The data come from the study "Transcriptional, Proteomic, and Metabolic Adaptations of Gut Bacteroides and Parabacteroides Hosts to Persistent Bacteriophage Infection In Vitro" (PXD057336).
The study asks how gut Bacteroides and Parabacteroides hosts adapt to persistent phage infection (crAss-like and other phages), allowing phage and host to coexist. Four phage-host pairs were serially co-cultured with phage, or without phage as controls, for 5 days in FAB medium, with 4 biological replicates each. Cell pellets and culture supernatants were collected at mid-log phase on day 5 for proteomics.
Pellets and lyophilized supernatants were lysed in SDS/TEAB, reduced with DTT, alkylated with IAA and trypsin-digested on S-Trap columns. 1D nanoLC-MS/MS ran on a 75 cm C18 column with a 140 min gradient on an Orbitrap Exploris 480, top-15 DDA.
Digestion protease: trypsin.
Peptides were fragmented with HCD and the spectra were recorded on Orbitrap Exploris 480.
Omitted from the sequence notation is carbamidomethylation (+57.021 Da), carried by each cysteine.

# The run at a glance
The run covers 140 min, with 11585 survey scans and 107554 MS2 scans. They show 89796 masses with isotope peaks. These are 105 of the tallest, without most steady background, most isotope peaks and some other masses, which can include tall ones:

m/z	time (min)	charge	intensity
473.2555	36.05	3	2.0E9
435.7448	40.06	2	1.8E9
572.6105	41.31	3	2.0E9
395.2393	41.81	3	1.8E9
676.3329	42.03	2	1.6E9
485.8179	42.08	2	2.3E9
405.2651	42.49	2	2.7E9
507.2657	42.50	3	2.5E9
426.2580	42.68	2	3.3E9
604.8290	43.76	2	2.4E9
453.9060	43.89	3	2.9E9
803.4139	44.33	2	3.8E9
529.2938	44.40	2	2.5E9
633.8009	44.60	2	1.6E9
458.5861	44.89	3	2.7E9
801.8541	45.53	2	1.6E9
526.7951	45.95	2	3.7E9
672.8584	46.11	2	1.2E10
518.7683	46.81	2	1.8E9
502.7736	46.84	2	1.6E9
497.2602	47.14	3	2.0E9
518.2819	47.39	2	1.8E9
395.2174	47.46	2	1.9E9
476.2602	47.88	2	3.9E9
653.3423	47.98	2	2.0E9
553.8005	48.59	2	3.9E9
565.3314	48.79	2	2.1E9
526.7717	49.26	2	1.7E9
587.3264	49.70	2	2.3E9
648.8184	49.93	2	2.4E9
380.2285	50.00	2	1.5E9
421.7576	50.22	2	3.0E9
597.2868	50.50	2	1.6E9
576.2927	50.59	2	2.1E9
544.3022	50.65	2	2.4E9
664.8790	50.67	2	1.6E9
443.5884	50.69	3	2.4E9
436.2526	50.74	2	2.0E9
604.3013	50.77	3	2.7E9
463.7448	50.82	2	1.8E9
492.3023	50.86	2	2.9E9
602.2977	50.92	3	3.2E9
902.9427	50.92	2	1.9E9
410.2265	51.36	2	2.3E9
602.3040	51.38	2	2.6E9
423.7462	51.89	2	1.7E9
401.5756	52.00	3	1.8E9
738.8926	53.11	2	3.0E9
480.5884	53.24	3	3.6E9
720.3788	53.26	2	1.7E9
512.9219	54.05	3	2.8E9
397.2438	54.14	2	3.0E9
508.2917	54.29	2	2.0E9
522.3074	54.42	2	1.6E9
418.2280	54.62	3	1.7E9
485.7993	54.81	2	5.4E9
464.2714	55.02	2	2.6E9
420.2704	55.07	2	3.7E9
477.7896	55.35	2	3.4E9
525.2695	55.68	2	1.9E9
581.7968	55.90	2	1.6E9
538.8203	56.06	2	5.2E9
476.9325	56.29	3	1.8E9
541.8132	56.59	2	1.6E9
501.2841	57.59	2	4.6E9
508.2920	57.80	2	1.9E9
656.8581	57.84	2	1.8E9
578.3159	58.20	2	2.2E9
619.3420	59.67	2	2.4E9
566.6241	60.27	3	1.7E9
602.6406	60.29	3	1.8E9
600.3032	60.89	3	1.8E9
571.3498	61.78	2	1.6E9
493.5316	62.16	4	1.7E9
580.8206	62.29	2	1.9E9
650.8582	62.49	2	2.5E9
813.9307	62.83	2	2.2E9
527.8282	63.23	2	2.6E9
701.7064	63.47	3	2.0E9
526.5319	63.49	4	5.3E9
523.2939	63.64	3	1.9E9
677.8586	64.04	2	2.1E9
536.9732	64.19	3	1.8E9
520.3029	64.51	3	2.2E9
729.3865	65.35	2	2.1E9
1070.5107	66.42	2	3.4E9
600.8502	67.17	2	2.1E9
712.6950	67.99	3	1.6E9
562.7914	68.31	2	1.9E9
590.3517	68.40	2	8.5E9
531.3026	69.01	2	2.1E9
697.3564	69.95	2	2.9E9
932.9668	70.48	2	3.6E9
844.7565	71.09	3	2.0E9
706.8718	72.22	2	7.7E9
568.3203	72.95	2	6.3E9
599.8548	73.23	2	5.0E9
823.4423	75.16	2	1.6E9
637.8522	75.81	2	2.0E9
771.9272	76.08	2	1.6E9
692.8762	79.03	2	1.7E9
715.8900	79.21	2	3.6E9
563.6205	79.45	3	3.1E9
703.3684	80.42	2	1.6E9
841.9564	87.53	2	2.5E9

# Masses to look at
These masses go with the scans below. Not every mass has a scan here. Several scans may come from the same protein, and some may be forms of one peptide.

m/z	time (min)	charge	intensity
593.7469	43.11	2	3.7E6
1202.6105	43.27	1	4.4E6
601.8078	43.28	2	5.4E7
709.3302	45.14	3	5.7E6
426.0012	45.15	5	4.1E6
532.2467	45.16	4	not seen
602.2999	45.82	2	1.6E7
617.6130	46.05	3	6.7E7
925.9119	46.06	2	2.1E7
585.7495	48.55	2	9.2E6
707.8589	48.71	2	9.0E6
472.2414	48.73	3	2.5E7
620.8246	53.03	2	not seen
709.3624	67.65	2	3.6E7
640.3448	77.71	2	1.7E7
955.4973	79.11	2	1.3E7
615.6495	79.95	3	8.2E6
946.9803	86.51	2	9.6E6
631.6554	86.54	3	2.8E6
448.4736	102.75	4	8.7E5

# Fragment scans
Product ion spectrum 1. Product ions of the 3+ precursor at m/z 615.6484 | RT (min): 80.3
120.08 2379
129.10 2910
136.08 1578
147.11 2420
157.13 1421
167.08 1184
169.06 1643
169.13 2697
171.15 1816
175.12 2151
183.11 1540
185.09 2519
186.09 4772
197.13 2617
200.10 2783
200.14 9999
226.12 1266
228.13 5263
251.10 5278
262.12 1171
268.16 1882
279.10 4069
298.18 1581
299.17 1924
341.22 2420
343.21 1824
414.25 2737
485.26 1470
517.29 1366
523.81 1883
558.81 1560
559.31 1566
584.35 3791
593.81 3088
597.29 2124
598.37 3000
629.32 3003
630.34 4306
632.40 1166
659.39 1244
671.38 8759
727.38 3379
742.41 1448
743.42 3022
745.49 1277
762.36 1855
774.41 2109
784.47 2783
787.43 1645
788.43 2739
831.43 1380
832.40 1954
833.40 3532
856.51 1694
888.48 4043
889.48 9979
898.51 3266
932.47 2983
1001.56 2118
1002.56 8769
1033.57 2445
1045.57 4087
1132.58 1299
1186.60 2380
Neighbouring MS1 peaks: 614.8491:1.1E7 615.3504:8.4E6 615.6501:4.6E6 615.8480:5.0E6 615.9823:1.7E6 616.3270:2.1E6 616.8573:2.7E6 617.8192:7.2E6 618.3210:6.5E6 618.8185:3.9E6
Shortlist:
1. DYIPVAPAAHYLCGGIK 0.90
Source protein: L-aspartate oxidase (DWX27_14395, A0AAQ0RS09, Bacteroides intestinalis)
Peaks accounted for:
129.10,y1-H2O
136.08,imm Y
147.11,y1
251.10,a2
279.10,b2
485.26,y14 3+
593.81,y11 2+
629.32,y12 2+
727.38,y14 2+
1186.60,y11
Probably mixed in: NLLTEEILQR, charge 2, m/z 614.85; its peaks: y1 175.12, b2 228.13, b3 341.22, y6 787.43, y7 888.48, y8 1001.56

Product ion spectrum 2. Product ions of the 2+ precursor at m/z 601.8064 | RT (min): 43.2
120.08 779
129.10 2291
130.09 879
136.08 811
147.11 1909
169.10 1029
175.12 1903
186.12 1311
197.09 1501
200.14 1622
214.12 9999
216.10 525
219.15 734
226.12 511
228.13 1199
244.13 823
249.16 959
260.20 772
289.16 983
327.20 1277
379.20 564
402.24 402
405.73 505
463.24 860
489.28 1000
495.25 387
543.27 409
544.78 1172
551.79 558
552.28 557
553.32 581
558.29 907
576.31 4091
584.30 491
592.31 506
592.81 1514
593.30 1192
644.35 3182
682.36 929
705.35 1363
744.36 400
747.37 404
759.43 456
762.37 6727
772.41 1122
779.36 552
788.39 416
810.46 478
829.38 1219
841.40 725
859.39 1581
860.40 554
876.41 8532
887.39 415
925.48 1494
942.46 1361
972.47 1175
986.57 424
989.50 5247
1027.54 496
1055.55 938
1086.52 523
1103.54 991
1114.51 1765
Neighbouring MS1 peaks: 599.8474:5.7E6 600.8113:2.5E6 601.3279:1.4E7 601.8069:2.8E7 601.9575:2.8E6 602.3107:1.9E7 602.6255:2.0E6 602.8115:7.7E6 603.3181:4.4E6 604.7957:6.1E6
Shortlist:
1. VNLNGESSINR 0.99
Source protein: L-aspartate oxidase (DWX27_14395, A0AAQ0RS09, Bacteroides intestinalis)
Peaks accounted for:
175.12,y1
186.12,a2
197.09,b2-NH3
200.14,NL-CO internal
214.12,b2
228.13,NL internal
289.16,y2
327.20,b3
402.24,y3
489.28,y4
495.25,y9 2+
543.27,y10-H2O 2+
552.28,y10 2+
576.31,y5
705.35,y6
744.36,y7-H2O
762.37,y7
859.39,y8-NH3
876.41,y8
972.47,y9-NH3
989.50,y9
1086.52,y10-NH3
1103.54,y10

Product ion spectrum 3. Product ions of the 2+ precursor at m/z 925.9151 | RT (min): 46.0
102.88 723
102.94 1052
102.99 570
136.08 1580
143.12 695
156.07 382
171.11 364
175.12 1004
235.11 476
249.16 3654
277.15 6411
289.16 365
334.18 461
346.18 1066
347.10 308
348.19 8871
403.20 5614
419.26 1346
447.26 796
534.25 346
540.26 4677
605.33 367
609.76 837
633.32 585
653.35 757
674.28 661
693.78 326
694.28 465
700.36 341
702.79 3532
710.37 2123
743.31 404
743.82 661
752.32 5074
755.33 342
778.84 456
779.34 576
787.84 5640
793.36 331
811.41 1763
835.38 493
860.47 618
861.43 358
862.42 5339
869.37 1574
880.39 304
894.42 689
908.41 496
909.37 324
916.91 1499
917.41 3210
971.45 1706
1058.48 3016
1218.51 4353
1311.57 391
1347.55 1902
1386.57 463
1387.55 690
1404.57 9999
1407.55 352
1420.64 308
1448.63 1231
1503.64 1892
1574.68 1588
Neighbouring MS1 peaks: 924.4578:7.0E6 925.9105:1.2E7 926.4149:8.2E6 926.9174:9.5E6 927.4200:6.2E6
Shortlist:
1. LYAVGECSCTGLHGGNR 0.99
Source protein: L-aspartate oxidase (DWX27_14395, A0AAQ0RS09, Bacteroides intestinalis)
Peaks accounted for:
136.08,imm Y
143.12,AV-CO internal
171.11,AV internal
175.12,y1
235.11,YA internal
249.16,a2
277.15,b2
289.16,y2
334.18,YAV internal
346.18,y3
347.10,GEC internal
348.19,b3
403.20,y4
419.26,a4
447.26,b4
540.26,y5
605.33,a6
609.76,y11 2+
633.32,b6
653.35,y6
674.28,y12 2+
693.78,y13-H2O 2+
694.28,y13-H2O 2+ isotope
702.79,y13 2+
710.37,y7
743.31,y14-H2O 2+
743.82,y14-NH3 2+
752.32,y14 2+
778.84,y15-H2O 2+
779.34,y15-H2O 2+ isotope
787.84,y15 2+
793.36,b7
811.41,y8
869.37,y16 2+
916.91,precursor-H2O 2+
917.41,precursor-NH3 2+
971.45,y9
1058.48,y10
1218.51,y11
1311.57,b12
1347.55,y12
1386.57,y13-H2O
1387.55,y13-NH3
1404.57,y13
1420.64,a13
1448.63,b13
1503.64,y14
1574.68,y15

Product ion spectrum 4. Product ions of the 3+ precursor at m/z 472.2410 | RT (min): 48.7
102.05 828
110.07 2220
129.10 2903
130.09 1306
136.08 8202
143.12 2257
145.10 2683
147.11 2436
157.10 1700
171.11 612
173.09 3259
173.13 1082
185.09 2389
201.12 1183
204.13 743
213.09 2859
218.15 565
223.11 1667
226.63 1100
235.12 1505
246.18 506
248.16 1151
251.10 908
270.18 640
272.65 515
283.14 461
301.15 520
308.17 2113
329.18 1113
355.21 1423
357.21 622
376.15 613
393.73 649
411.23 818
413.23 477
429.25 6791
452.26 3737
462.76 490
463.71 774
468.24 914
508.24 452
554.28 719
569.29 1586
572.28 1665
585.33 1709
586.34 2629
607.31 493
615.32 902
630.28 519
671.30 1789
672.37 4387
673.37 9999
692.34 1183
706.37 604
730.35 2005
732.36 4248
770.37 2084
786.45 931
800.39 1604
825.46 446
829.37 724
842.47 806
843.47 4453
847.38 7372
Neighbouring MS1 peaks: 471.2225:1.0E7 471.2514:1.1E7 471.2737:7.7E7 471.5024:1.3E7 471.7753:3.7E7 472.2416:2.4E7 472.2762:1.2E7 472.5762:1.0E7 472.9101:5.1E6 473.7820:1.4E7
Shortlist:
1. GLHYTIDYPHAK 0.99
Source protein: L-aspartate oxidase (DWX27_14395, A0AAQ0RS09, Bacteroides intestinalis)
Peaks accounted for:
110.07,imm H
129.10,y1-H2O
130.09,y1-NH3
136.08,imm Y
143.12,a2
147.11,y1
171.11,b2
201.12,y2-NH3
218.15,y2
226.63,y4 2+
308.17,b3
355.21,y3
376.15,DYP internal
452.26,y4
554.28,y9 2+
572.28,b5
615.32,y5
730.35,y6
800.39,b7
Probably mixed in: VGISGVPGAGK, charge 2, m/z 471.27; its peaks: b2 157.10, y2 204.13, b3 270.18, b4 357.21, y5 429.25, y7 585.33, y8 672.37, y10 842.47

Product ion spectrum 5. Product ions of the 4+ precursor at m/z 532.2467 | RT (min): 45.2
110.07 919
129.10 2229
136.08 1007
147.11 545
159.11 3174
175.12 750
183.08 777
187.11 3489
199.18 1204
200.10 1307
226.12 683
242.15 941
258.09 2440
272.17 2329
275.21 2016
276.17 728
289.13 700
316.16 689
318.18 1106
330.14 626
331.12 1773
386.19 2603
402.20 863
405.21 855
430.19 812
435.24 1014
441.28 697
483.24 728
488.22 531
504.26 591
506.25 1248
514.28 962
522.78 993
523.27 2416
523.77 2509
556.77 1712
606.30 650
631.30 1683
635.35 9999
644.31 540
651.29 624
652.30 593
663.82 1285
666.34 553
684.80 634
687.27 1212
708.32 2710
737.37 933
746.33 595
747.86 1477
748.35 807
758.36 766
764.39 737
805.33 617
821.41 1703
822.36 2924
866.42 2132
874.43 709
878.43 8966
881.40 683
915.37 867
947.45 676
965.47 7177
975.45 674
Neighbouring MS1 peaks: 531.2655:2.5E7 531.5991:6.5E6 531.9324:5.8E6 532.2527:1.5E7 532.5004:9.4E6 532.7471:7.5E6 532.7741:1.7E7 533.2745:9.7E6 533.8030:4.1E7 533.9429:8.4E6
Shortlist:
1. GDDHVYLDVTHKDPEETR 0.99
Source protein: L-aspartate oxidase (DWX27_14395, A0AAQ0RS09, Bacteroides intestinalis)
Peaks accounted for:
110.07,imm H
136.08,imm Y
175.12,y1
276.17,y2
316.16,y5 2+
405.21,y3
506.25,y8 2+
556.77,y9 2+
606.30,y10 2+
631.30,y5
651.29,b17 3+
663.82,y11 2+
687.27,b6
746.33,y6
748.35,b13 2+
874.43,y7
915.37,b8
Probably mixed in: VSGGEPYLSR, charge 2, m/z 532.77; its peaks: b2 187.11, b5 430.19, y5 635.35, y6 764.39, y7 821.41, y8 878.43, y9 965.47

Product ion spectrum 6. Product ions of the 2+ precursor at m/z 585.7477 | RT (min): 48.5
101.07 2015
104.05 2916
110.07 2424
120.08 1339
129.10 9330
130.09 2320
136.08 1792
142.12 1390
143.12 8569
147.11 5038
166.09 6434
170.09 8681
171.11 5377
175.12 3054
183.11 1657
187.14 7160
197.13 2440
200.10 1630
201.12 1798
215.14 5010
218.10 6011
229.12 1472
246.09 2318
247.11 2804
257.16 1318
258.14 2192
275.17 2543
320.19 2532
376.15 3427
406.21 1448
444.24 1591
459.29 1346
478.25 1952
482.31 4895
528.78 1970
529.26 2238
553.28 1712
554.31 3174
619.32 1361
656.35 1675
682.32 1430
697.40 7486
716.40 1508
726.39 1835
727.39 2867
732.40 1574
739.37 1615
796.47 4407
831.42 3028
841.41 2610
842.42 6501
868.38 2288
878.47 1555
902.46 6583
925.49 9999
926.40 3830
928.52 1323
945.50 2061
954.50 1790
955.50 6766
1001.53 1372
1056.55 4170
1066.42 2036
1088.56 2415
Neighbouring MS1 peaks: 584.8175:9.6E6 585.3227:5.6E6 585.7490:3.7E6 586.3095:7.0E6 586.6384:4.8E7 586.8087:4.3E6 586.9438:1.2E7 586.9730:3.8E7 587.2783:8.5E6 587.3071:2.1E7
Shortlist:
1. NMGGEEFMQK 0.99
Source protein: L-aspartate oxidase (DWX27_14395, A0AAQ0RS09, Bacteroides intestinalis)
Peaks accounted for:
101.07,imm Q
104.05,imm M
120.08,imm F
129.10,y1-H2O
130.09,y1-NH3
147.11,y1
218.10,a2
246.09,b2
257.16,y2-H2O
258.14,y2-NH3
275.17,y2
406.21,y3
553.28,y4
682.32,y5
868.38,y7
Probably mixed in: AVAGAATQSVADQEAIQK, charge 3, m/z 586.64; its peaks: b2 171.11, y4 459.29, y6 716.40, y7 831.42, y8 902.46, y9 1001.53, y10 1088.56

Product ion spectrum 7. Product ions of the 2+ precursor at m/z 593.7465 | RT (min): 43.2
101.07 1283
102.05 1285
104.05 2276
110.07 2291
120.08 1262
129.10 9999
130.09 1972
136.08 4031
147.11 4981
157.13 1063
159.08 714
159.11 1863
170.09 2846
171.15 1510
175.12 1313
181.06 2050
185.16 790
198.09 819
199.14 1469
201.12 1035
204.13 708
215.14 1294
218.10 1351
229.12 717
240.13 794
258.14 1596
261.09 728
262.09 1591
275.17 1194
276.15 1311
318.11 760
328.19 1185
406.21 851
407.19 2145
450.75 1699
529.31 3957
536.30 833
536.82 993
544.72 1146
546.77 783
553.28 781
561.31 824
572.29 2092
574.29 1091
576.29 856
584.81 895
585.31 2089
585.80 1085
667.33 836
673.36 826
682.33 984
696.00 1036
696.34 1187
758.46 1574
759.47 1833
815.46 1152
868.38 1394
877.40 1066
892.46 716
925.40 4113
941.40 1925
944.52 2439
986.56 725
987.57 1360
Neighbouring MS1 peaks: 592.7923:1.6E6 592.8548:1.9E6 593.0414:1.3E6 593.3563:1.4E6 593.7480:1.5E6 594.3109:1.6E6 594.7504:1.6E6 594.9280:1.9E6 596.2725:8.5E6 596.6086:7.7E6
Compared with scan 6, the neutral mass is about 16.00 Da heavier. Recurring here: that scan's y1, y2, y3, y4, y5 and y7. Shifted by that mass: scan 6's b2 to 262.09.
Shortlist:
1. NM(ox)GGEEFMQK 0.99
Source protein: L-aspartate oxidase (DWX27_14395, A0AAQ0RS09, Bacteroides intestinalis)
Peaks accounted for:
101.07,imm Q
102.05,imm E
104.05,imm M
120.08,imm F
129.10,y1-H2O
130.09,y1-NH3
147.11,y1
198.09,b2-CH4SO
258.14,y2-NH3
262.09,b2
275.17,y2
406.21,y3
553.28,y4
682.33,y5
868.38,y7
925.40,y8

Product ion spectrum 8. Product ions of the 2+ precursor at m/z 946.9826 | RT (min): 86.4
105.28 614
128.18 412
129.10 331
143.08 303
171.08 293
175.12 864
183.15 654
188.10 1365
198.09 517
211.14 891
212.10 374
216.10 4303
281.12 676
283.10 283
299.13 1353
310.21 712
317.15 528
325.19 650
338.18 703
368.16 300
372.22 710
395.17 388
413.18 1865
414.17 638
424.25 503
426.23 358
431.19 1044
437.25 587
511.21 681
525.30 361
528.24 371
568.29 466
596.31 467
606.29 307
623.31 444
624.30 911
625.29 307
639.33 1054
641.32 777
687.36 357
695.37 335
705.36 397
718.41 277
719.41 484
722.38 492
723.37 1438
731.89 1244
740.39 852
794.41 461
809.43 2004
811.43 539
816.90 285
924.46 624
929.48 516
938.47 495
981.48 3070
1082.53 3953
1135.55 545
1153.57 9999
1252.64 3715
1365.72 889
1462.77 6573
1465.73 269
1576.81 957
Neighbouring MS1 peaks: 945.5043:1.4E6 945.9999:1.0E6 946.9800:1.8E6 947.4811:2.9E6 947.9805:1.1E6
Shortlist:
1. NTTNPLVATGDGIAMVYR 0.99
Source protein: L-aspartate oxidase (DWX27_14395, A0AAQ0RS09, Bacteroides intestinalis)
Peaks accounted for:
175.12,y1
183.15,PL-CO internal
188.10,a2
198.09,b2-H2O
211.14,PL internal
212.10,NP internal
216.10,b2
299.13,b3-H2O
310.21,PLV internal
317.15,b3
325.19,NPL internal
338.18,y2
413.18,b4-H2O
424.25,NPLV internal
426.23,TNPL internal
431.19,b4
437.25,y3
511.21,b5-NH3
528.24,b5
568.29,y4
623.31,b6-H2O
624.30,b6-NH3
639.33,y5
641.32,b6
722.38,b7-H2O
723.37,b7-NH3
731.89,y14 2+
740.39,b7
794.41,b8-NH3
809.43,y7
811.43,b8
924.46,y8
938.47,precursor-NH3 2+
981.48,y9
1082.53,y10
1135.55,y11-H2O
1153.57,y11
1252.64,y12
1365.72,y13
1462.77,y14
1576.81,y15

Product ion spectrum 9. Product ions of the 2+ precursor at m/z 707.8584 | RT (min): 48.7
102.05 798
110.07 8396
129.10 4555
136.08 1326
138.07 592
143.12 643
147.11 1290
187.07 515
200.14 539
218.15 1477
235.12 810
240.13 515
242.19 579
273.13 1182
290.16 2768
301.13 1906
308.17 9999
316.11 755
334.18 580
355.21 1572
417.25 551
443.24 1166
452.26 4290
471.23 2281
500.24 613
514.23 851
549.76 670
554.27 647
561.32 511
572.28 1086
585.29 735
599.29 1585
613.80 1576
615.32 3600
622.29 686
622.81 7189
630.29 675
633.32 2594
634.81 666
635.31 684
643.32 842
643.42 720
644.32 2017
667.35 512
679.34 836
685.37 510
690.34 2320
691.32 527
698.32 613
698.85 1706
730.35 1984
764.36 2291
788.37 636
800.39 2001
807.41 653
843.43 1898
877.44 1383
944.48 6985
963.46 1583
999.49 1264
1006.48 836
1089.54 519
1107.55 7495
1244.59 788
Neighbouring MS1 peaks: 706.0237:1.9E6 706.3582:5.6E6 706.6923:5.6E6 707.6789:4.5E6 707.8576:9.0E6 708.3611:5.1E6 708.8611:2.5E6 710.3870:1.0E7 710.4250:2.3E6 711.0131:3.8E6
The same neutral mass as scan 4, in a different charge state and at about the same time. The peaks in common include scan 4's b7, y1, y2, y3, y4, y5, y6 and y9 2+.
Shortlist:
1. GLHYTIDYPHAK 0.99
Source protein: L-aspartate oxidase (DWX27_14395, A0AAQ0RS09, Bacteroides intestinalis)
Peaks accounted for:
110.07,imm H
129.10,y1-H2O
136.08,imm Y
143.12,a2
147.11,y1
200.14,y2-H2O
218.15,y2
235.12,PH internal
273.13,HY-CO internal
290.16,b3-H2O
301.13,HY internal
308.17,b3
355.21,y3
443.24,a4
452.26,y4
471.23,b4
554.27,y9 2+
572.28,b5
599.29,b10 2+
613.80,y10-H2O 2+
615.32,y5
622.81,y10 2+
634.81,b11 2+
635.31,b11 2+ isotope
667.35,b6-H2O
685.37,b6
698.85,precursor-H2O 2+
730.35,y6
800.39,b7
843.43,y7
944.48,y8
963.46,b8
1089.54,y9-H2O
1107.55,y9

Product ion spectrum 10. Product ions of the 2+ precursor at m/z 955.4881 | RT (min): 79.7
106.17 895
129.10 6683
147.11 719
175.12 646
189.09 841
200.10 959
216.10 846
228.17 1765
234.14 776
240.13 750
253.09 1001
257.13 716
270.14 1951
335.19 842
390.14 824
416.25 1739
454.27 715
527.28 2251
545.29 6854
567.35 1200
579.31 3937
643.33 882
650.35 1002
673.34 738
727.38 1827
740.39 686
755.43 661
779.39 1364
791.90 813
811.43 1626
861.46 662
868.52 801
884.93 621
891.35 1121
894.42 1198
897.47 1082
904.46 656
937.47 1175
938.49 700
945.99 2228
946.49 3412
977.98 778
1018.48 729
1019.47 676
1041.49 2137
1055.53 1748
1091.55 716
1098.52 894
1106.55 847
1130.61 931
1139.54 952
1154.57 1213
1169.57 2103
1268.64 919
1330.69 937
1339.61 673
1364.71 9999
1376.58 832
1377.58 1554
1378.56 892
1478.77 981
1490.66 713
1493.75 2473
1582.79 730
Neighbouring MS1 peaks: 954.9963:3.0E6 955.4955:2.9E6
Shortlist:
1. NTTNPLVATGDGIAM(ox)VYR picked at isotope +1 0.40
2. other 0.60
Source protein: L-aspartate oxidase (DWX27_14395, A0AAQ0RS09, Bacteroides intestinalis), if the peptide is right
Peaks accounted for:
175.12,y1
216.10,b2
740.39,b7
811.43,b8
945.99,precursor-H2O 2+
946.49,precursor-H2O 2+ isotope
1098.52,y10
1169.57,y11
1268.64,y12
1364.71,y13-NH3
1478.77,y14

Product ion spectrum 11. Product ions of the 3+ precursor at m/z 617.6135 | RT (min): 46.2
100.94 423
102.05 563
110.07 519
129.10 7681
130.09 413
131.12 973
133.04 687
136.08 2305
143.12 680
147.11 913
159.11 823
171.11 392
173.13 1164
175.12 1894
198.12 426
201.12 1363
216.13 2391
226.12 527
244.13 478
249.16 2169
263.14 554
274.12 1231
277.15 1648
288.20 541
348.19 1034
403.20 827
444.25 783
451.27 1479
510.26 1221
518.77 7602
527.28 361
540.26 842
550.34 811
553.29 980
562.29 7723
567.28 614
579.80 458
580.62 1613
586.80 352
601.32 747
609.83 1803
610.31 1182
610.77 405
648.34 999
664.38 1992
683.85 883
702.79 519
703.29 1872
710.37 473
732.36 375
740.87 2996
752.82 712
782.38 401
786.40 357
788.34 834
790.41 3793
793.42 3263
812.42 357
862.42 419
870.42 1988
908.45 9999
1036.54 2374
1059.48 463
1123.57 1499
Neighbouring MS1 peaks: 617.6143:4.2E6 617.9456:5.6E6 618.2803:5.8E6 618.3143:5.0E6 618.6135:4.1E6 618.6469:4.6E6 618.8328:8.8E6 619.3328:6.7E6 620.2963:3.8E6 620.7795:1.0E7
The same neutral mass as scan 3, in a different charge state and at about the same time. The peaks in common include scan 3's b2, b3, y1, y4, y5, y7 and y13 2+.
Shortlist:
1. LYAVGECSCTGLHGGNR 0.90
Source protein: L-aspartate oxidase (DWX27_14395, A0AAQ0RS09, Bacteroides intestinalis)
Peaks accounted for:
102.05,imm E
110.07,imm H
133.04,imm C(cam)
136.08,imm Y
175.12,y1
249.16,a2
277.15,b2
348.19,b3
403.20,y4
540.26,y5
702.79,y13 2+
710.37,y7

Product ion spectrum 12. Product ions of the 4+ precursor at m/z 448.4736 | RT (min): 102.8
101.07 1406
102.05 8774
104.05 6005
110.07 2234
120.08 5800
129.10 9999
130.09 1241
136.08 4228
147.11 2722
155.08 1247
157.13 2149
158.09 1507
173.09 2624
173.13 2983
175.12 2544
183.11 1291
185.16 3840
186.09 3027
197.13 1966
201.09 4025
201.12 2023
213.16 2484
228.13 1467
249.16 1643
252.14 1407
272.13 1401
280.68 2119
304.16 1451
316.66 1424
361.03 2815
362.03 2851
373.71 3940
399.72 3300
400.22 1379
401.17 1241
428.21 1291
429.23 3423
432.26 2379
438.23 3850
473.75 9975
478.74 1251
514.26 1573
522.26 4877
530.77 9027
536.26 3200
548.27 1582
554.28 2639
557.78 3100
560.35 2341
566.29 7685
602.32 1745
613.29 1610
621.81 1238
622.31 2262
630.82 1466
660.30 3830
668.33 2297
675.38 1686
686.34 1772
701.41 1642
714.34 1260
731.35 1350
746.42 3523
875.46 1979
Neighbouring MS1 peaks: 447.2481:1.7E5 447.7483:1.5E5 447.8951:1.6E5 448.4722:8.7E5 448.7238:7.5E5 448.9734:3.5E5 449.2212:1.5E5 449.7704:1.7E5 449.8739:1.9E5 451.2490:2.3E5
Shortlist:
1. IYSFGAGGYGTKDGIER 0.65
2. TAFTQDHQISINGGSSK 0.10
3. other 0.25
More than one sequence is compatible with the scan.
Source protein: Uncharacterized protein (HHO38_21650, A0A7L5EHF7, Parabacteroides distasonis), if the peptide is right
Peaks accounted for (best match):
102.05,imm E
120.08,imm F
136.08,imm Y
158.09,y1-NH3
175.12,y1
249.16,a2
304.16,y2
400.22,y3-NH3
429.23,y8-H2O 2+
438.23,y8 2+
548.27,y10 2+
714.34,y14 2+
875.46,y8

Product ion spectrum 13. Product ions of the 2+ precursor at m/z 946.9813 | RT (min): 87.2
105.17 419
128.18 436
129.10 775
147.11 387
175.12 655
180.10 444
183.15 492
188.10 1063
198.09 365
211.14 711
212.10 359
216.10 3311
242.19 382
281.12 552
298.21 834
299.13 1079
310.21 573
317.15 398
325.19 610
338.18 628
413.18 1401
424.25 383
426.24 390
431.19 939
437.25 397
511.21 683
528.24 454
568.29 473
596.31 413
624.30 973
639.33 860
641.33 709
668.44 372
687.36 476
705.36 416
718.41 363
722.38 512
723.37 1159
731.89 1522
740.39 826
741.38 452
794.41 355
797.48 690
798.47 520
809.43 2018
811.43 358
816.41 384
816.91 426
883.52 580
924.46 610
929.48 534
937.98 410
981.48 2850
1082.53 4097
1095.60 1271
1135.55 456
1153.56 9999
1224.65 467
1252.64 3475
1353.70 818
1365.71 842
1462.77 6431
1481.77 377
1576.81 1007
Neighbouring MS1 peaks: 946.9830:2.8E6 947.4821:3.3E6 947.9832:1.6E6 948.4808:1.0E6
Same precursor as scan 8. The peaks in common include scan 8's y9, y10, y11, y12, y13, y14, y14 2+ and y15.
Shortlist:
1. NTTNPLVATGDGIAMVYR 0.99
Source protein: L-aspartate oxidase (DWX27_14395, A0AAQ0RS09, Bacteroides intestinalis)
Peaks accounted for:
175.12,y1
183.15,PL-CO internal
188.10,a2
198.09,b2-H2O
211.14,PL internal
212.10,NP internal
216.10,b2
299.13,b3-H2O
310.21,PLV internal
317.15,b3
325.19,NPL internal
338.18,y2
413.18,b4-H2O
424.25,NPLV internal
426.24,TNPL internal
431.19,b4
437.25,y3
511.21,b5-NH3
528.24,b5
568.29,y4
624.30,b6-NH3
639.33,y5
641.33,b6
722.38,b7-H2O
723.37,b7-NH3
731.89,y14 2+
740.39,b7
794.41,b8-NH3
809.43,y7
811.43,b8
924.46,y8
937.98,precursor-H2O 2+
981.48,y9
1082.53,y10
1135.55,y11-H2O
1153.56,y11
1252.64,y12
1365.71,y13
1462.77,y14
1576.81,y15

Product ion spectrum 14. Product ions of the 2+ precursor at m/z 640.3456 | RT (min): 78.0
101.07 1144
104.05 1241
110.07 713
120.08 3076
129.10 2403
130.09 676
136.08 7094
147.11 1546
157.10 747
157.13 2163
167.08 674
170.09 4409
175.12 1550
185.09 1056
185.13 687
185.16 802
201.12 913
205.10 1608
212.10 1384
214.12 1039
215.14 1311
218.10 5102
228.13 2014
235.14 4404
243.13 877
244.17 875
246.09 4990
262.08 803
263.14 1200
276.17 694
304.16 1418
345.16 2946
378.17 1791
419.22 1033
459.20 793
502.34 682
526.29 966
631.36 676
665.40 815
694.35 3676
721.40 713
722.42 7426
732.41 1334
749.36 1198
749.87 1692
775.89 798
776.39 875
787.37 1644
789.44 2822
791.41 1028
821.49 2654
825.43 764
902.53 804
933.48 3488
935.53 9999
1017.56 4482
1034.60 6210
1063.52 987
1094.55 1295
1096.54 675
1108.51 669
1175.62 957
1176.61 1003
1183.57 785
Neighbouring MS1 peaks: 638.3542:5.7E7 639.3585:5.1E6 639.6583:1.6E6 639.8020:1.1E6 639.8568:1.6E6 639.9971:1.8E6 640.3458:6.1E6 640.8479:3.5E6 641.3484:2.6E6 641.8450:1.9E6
Shortlist:
1. NMVNVGYLITR 0.99
Source protein: L-aspartate oxidase (DWX27_14395, A0AAQ0RS09, Bacteroides intestinalis)
Peaks accounted for:
104.05,imm M
129.10,VG-CO internal
136.08,imm Y
157.10,VG internal
175.12,y1
214.12,VN internal
215.14,IT internal
218.10,a2
246.09,b2
276.17,y2
345.16,b3
459.20,b4
502.34,y4
665.40,y5
722.42,y6
821.49,y7
935.53,y8
1034.60,y9

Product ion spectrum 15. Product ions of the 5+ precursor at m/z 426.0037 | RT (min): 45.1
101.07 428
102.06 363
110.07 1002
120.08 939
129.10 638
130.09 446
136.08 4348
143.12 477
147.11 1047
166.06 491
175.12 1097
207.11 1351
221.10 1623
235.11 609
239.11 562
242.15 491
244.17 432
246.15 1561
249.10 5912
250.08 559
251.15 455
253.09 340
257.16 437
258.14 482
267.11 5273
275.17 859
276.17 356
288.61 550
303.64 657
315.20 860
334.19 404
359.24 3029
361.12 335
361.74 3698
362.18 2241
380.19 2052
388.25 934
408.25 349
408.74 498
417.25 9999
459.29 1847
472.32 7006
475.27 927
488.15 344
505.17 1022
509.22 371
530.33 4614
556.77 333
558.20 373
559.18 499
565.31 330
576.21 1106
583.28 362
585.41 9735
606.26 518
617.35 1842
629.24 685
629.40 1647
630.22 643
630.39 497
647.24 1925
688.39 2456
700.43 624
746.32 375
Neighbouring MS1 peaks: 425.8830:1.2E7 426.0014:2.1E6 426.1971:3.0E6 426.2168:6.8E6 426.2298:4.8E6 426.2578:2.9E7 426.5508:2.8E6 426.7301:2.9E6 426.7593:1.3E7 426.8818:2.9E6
The same neutral mass as scan 5, at another charge and at about the same time. The peaks in common include that scan's y1, y2, y6 and y9 2+.
Shortlist:
1. GDDHVYLDVTHKDPEETR 0.50
2. other 0.50
Source protein: L-aspartate oxidase (DWX27_14395, A0AAQ0RS09, Bacteroides intestinalis), if the peptide is right
Peaks accounted for:
102.06,imm E
110.07,imm H
136.08,imm Y
175.12,y1
276.17,y2
556.77,y9 2+
746.32,y6
Probably mixed in: QSCEAAVAAIQK, charge 3, m/z 425.88; its peaks: y1 147.11, y2 275.17, y3 388.25, y4 459.29, b4 505.17, y5 530.33, b5 576.21, y6 629.40, b6 647.24, y7 700.43

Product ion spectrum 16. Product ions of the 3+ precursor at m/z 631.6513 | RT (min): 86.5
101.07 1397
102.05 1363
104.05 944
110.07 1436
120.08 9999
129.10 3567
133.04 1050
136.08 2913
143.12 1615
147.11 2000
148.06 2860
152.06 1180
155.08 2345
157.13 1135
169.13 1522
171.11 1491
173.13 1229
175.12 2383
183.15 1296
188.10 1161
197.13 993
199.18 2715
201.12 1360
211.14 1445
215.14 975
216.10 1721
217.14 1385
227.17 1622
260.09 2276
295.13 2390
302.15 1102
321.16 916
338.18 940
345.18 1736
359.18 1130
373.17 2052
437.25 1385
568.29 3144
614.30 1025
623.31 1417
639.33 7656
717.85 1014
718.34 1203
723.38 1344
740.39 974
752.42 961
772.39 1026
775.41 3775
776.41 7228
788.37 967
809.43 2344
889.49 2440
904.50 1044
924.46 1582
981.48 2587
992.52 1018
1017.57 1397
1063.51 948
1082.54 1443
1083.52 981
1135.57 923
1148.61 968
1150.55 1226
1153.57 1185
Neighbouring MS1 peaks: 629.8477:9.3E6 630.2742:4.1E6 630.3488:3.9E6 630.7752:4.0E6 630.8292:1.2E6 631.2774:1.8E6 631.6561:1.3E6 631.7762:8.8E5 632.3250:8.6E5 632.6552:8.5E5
Same neutral mass as scan 13, in a different charge state. Shared peaks include scan 13's y3, y4, y5, y7, y8, y9, y10 and y11.
Shortlist:
1. NTTNPLVATGDGIAMVYR 0.90
Source protein: L-aspartate oxidase (DWX27_14395, A0AAQ0RS09, Bacteroides intestinalis)
Peaks accounted for:
104.05,imm M
136.08,imm Y
175.12,y1
188.10,a2
216.10,b2
338.18,y2
437.25,y3
568.29,y4
623.31,b6-H2O
639.33,y5
740.39,b7
752.42,y6
809.43,y7
924.46,y8
981.48,y9
1082.54,y10
1153.57,y11

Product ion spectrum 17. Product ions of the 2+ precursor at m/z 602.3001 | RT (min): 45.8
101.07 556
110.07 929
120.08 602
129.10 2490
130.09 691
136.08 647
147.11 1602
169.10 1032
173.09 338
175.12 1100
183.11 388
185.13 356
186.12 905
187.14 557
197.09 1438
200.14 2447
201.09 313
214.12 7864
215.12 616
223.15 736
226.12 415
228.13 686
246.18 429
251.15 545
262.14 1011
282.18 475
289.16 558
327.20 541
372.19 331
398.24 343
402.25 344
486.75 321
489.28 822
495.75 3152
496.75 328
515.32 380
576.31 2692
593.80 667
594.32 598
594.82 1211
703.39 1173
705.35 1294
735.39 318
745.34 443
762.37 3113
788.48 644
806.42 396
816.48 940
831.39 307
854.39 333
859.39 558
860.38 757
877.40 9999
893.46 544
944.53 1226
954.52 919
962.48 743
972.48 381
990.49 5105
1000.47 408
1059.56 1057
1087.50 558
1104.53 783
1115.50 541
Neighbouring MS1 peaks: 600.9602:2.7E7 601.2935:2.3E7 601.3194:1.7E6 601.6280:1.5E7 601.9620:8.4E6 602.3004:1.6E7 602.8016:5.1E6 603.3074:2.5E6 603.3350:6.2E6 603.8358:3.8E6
Shortlist:
1. VNLDGESSINR 0.99
Source protein: L-aspartate oxidase (DWX27_14395, A0AAQ0RS09, Bacteroides intestinalis) (or a close relative)
Peaks accounted for:
175.12,y1
186.12,a2
197.09,b2-NH3
200.14,NL-CO internal
214.12,b2
228.13,NL internal
289.16,y2
327.20,b3
402.25,y3
489.28,y4
576.31,y5
705.35,y6
745.34,y7-NH3
762.37,y7
859.39,y8-H2O
860.38,y8-NH3
877.40,y8
972.48,y9-H2O
990.49,y9
1087.50,y10-NH3
1104.53,y10

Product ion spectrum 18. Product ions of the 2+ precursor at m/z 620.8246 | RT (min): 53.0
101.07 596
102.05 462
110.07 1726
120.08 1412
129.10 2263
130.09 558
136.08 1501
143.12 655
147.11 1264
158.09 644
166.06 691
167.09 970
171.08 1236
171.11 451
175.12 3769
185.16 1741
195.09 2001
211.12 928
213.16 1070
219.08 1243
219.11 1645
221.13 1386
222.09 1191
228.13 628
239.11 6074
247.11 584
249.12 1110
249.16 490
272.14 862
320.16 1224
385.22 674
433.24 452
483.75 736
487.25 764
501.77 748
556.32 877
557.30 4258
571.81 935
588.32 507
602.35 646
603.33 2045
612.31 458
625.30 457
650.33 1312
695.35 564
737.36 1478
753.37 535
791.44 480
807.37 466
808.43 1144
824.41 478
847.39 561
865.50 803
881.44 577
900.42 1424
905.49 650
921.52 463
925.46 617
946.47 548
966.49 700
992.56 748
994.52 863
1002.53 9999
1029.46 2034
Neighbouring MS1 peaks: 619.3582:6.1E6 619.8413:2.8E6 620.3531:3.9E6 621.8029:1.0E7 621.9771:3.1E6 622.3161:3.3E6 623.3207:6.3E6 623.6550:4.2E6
Shortlist:
1. THPNIEIFNR 0.90
Source protein: L-aspartate oxidase (DWX27_14395, A0AAQ0RS09, Bacteroides intestinalis)
Peaks accounted for:
102.05,imm E
110.07,imm H
120.08,imm F
158.09,y1-NH3
175.12,y1
211.12,a2
239.11,b2
272.14,y2-NH3
501.77,y8 2+
612.31,precursor-NH3 2+
791.44,y6
905.49,y7
1002.53,y8
Probably mixed in: TFAIIAHPDAGK, charge 2, m/z 620.84; its peaks: y1 147.11, b2 249.12, b3 320.16, b4 433.24, y5 487.25, y7 695.35, y8 808.43, y9 921.52, y10 992.56

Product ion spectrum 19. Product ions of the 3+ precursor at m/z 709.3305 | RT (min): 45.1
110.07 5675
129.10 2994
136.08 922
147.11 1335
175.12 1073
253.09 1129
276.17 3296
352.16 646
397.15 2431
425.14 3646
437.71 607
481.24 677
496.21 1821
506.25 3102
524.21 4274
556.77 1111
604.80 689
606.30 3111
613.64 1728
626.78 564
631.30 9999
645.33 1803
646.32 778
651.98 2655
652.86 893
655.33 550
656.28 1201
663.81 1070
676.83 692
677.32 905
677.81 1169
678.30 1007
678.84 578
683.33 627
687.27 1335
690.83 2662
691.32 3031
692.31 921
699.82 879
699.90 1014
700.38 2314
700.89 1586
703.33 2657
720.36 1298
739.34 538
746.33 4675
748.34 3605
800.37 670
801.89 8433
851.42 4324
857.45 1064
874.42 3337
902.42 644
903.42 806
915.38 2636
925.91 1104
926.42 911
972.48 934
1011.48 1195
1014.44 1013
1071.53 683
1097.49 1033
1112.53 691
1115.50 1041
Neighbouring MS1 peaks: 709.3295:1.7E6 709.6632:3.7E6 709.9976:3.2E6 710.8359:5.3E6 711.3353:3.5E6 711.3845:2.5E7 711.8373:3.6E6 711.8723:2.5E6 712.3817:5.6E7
The same neutral mass as scan 5, at another charge and at about the same time. Recurring here: scan 5's y2, y5, y6, y7, y8 2+, y9 2+, y10 2+ and y11 2+.
Shortlist:
1. GDDHVYLDVTHKDPEETR 0.99
Source protein: L-aspartate oxidase (DWX27_14395, A0AAQ0RS09, Bacteroides intestinalis)
Peaks accounted for:
110.07,imm H
136.08,imm Y
175.12,y1
253.09,DH internal
276.17,y2
352.16,DHV internal
397.15,a4
425.14,b4
437.71,y7 2+
496.21,a5
506.25,y8 2+
524.21,b5
556.77,y9 2+
606.30,y10 2+
613.64,y15 3+
626.78,b11 2+
631.30,y5
651.98,y16 3+
663.81,y11 2+
687.27,b6
690.83,b12 2+
691.32,b12 2+ isotope
703.33,precursor-H2O 3+
720.36,y12 2+
739.34,b13-H2O 2+
746.33,y6
748.34,b13 2+
801.89,y13 2+
851.42,y14 2+
874.42,y7
915.38,b8
925.91,b16 2+
1011.48,y8
1097.49,b10-H2O
1112.53,y9
1115.50,b10

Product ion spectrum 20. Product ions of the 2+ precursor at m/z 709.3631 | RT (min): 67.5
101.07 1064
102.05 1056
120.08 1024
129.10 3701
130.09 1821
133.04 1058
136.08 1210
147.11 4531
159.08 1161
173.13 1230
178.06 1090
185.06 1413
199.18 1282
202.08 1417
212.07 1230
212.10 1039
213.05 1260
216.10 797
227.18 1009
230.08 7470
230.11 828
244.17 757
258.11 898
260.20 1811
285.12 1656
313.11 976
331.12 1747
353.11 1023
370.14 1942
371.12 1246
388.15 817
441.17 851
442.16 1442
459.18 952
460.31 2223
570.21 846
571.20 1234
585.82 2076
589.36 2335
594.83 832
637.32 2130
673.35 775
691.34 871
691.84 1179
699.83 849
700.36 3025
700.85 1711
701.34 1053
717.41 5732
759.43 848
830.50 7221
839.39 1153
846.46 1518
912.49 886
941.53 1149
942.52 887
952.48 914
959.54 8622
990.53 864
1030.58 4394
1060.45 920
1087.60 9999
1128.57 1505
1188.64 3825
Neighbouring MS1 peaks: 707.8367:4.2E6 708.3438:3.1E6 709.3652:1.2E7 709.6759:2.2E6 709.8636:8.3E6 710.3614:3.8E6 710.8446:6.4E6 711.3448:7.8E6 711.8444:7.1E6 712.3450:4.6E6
Shortlist:
1. DNTGAEIQESLIK 0.99
Source protein: L-aspartate oxidase (DWX27_14395, A0AAQ0RS09, Bacteroides intestinalis)
Peaks accounted for:
101.07,imm Q
102.05,imm E
129.10,y1-H2O
130.09,y1-NH3
147.11,y1
159.08,TG internal
199.18,LI-CO internal
202.08,a2
212.07,b2-H2O
212.10,TGA-H2O internal
213.05,b2-NH3
216.10,NT internal
227.18,LI internal
230.08,b2
230.11,TGA internal
258.11,QE internal
260.20,y2
313.11,b3-H2O
331.12,b3
370.14,b4-H2O
371.12,b4-NH3
388.15,b4
441.17,b5-H2O
442.16,b5-NH3
459.18,b5
460.31,y4
570.21,b6-H2O
571.20,b6-NH3
585.82,y11-H2O 2+
589.36,y5
594.83,y11 2+
700.85,precursor-NH3 2+
717.41,y6
830.50,y7
941.53,y8-H2O
942.52,y8-NH3
959.54,y8
1030.58,y9
1087.60,y10
1188.64,y11
Probably mixed in: FAHM(ox)NSQEVIIAMPEYTK, charge 3, m/z 709.00; its peaks: y5 637.32, y7 839.39, y8 952.48, b9 1060.45

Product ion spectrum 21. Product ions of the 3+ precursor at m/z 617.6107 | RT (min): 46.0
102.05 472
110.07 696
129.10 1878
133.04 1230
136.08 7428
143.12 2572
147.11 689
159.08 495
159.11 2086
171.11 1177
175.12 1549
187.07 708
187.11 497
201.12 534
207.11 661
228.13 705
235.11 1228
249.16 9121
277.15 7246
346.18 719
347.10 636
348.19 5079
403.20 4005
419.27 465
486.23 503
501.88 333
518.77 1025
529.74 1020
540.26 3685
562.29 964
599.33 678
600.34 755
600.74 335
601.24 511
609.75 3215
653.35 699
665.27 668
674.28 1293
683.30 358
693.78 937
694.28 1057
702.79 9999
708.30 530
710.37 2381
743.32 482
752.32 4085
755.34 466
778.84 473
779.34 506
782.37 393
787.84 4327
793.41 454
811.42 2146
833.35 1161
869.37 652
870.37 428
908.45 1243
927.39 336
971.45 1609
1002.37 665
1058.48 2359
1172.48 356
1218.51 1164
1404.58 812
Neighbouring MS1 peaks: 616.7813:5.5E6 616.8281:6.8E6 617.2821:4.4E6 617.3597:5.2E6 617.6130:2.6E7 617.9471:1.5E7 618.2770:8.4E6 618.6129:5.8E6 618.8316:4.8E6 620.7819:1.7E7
Same neutral mass as scan 3, in a different charge state and at about the same time. Recurring here: scan 3's y11, y11 2+, y12 2+, y13, y13 2+, y14 2+, y15 2+ and y16 2+.
Shortlist:
1. LYAVGECSCTGLHGGNR 0.99
Source protein: L-aspartate oxidase (DWX27_14395, A0AAQ0RS09, Bacteroides intestinalis)
Peaks accounted for:
102.05,imm E
110.07,imm H
133.04,imm C(cam)
136.08,imm Y
143.12,AV-CO internal
159.08,TG internal
171.11,AV internal
175.12,y1
187.07,GE internal
207.11,YA-CO internal
228.13,AVG internal
235.11,YA internal
249.16,a2
277.15,b2
346.18,y3
347.10,GEC internal
348.19,b3
403.20,y4
486.23,y9 2+
501.88,y14 3+
529.74,y10 2+
540.26,y5
609.75,y11 2+
653.35,y6
665.27,y12-H2O 2+
674.28,y12 2+
693.78,y13-H2O 2+
694.28,y13-NH3 2+
702.79,y13 2+
710.37,y7
743.32,y14-H2O 2+
752.32,y14 2+
778.84,y15-H2O 2+
779.34,y15-NH3 2+
787.84,y15 2+
811.42,y8
869.37,y16 2+
971.45,y9
1058.48,y10
1218.51,y11
1404.58,y13

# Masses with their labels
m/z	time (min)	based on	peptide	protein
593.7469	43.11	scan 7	NM(ox)GGEEFMQK	L-aspartate oxidase (A0AAQ0RS09)
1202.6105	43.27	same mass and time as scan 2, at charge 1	VNLNGESSINR	L-aspartate oxidase (A0AAQ0RS09)
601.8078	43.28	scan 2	VNLNGESSINR	L-aspartate oxidase (A0AAQ0RS09)
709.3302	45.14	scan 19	GDDHVYLDVTHKDPEETR	L-aspartate oxidase (A0AAQ0RS09)
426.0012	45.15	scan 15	GDDHVYLDVTHKDPEETR (uncertain)	L-aspartate oxidase (A0AAQ0RS09), if the peptide is right
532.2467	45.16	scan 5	GDDHVYLDVTHKDPEETR	L-aspartate oxidase (A0AAQ0RS09)
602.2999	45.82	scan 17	VNLDGESSINR	L-aspartate oxidase (A0AAQ0RS09) (or a close relative)
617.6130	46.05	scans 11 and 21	LYAVGECSCTGLHGGNR	L-aspartate oxidase (A0AAQ0RS09)
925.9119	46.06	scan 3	LYAVGECSCTGLHGGNR	L-aspartate oxidase (A0AAQ0RS09)
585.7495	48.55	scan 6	NMGGEEFMQK	L-aspartate oxidase (A0AAQ0RS09)
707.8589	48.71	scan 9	GLHYTIDYPHAK	L-aspartate oxidase (A0AAQ0RS09)
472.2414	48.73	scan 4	GLHYTIDYPHAK	L-aspartate oxidase (A0AAQ0RS09)
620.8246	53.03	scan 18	THPNIEIFNR	L-aspartate oxidase (A0AAQ0RS09)
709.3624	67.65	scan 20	DNTGAEIQESLIK	L-aspartate oxidase (A0AAQ0RS09)
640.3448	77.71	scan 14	NMVNVGYLITR	L-aspartate oxidase (A0AAQ0RS09)
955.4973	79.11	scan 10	NTTNPLVATGDGIAM(ox)VYR picked at isotope +1 (only a guess)	L-aspartate oxidase (A0AAQ0RS09), if the peptide is right
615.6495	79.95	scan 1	DYIPVAPAAHYLCGGIK	L-aspartate oxidase (A0AAQ0RS09)
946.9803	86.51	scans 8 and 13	NTTNPLVATGDGIAMVYR	L-aspartate oxidase (A0AAQ0RS09)
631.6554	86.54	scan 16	NTTNPLVATGDGIAMVYR	L-aspartate oxidase (A0AAQ0RS09)
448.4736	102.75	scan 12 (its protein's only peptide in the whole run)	IYSFGAGGYGTKDGIER (uncertain)	Uncharacterized protein (A0A7L5EHF7), if the peptide is right (rests on one peptide)

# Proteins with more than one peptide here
- Scans 1, 2, 3, 4, 5, 6, 7, 8, 9, 11, 13, 14, 16, 17, 18, 19, 20 and 21: 11 peptides of L-aspartate oxidase (DWX27_14395, A0AAQ0RS09, Bacteroides intestinalis). These scans cover residues 127-139, 143-152, 211-228, 270-279, 304-321, 341-385, 491-501 and 511-522 of its 523 residues. 1 of the peptides could also come from a close relative. Scans 10 and 15 may belong here too.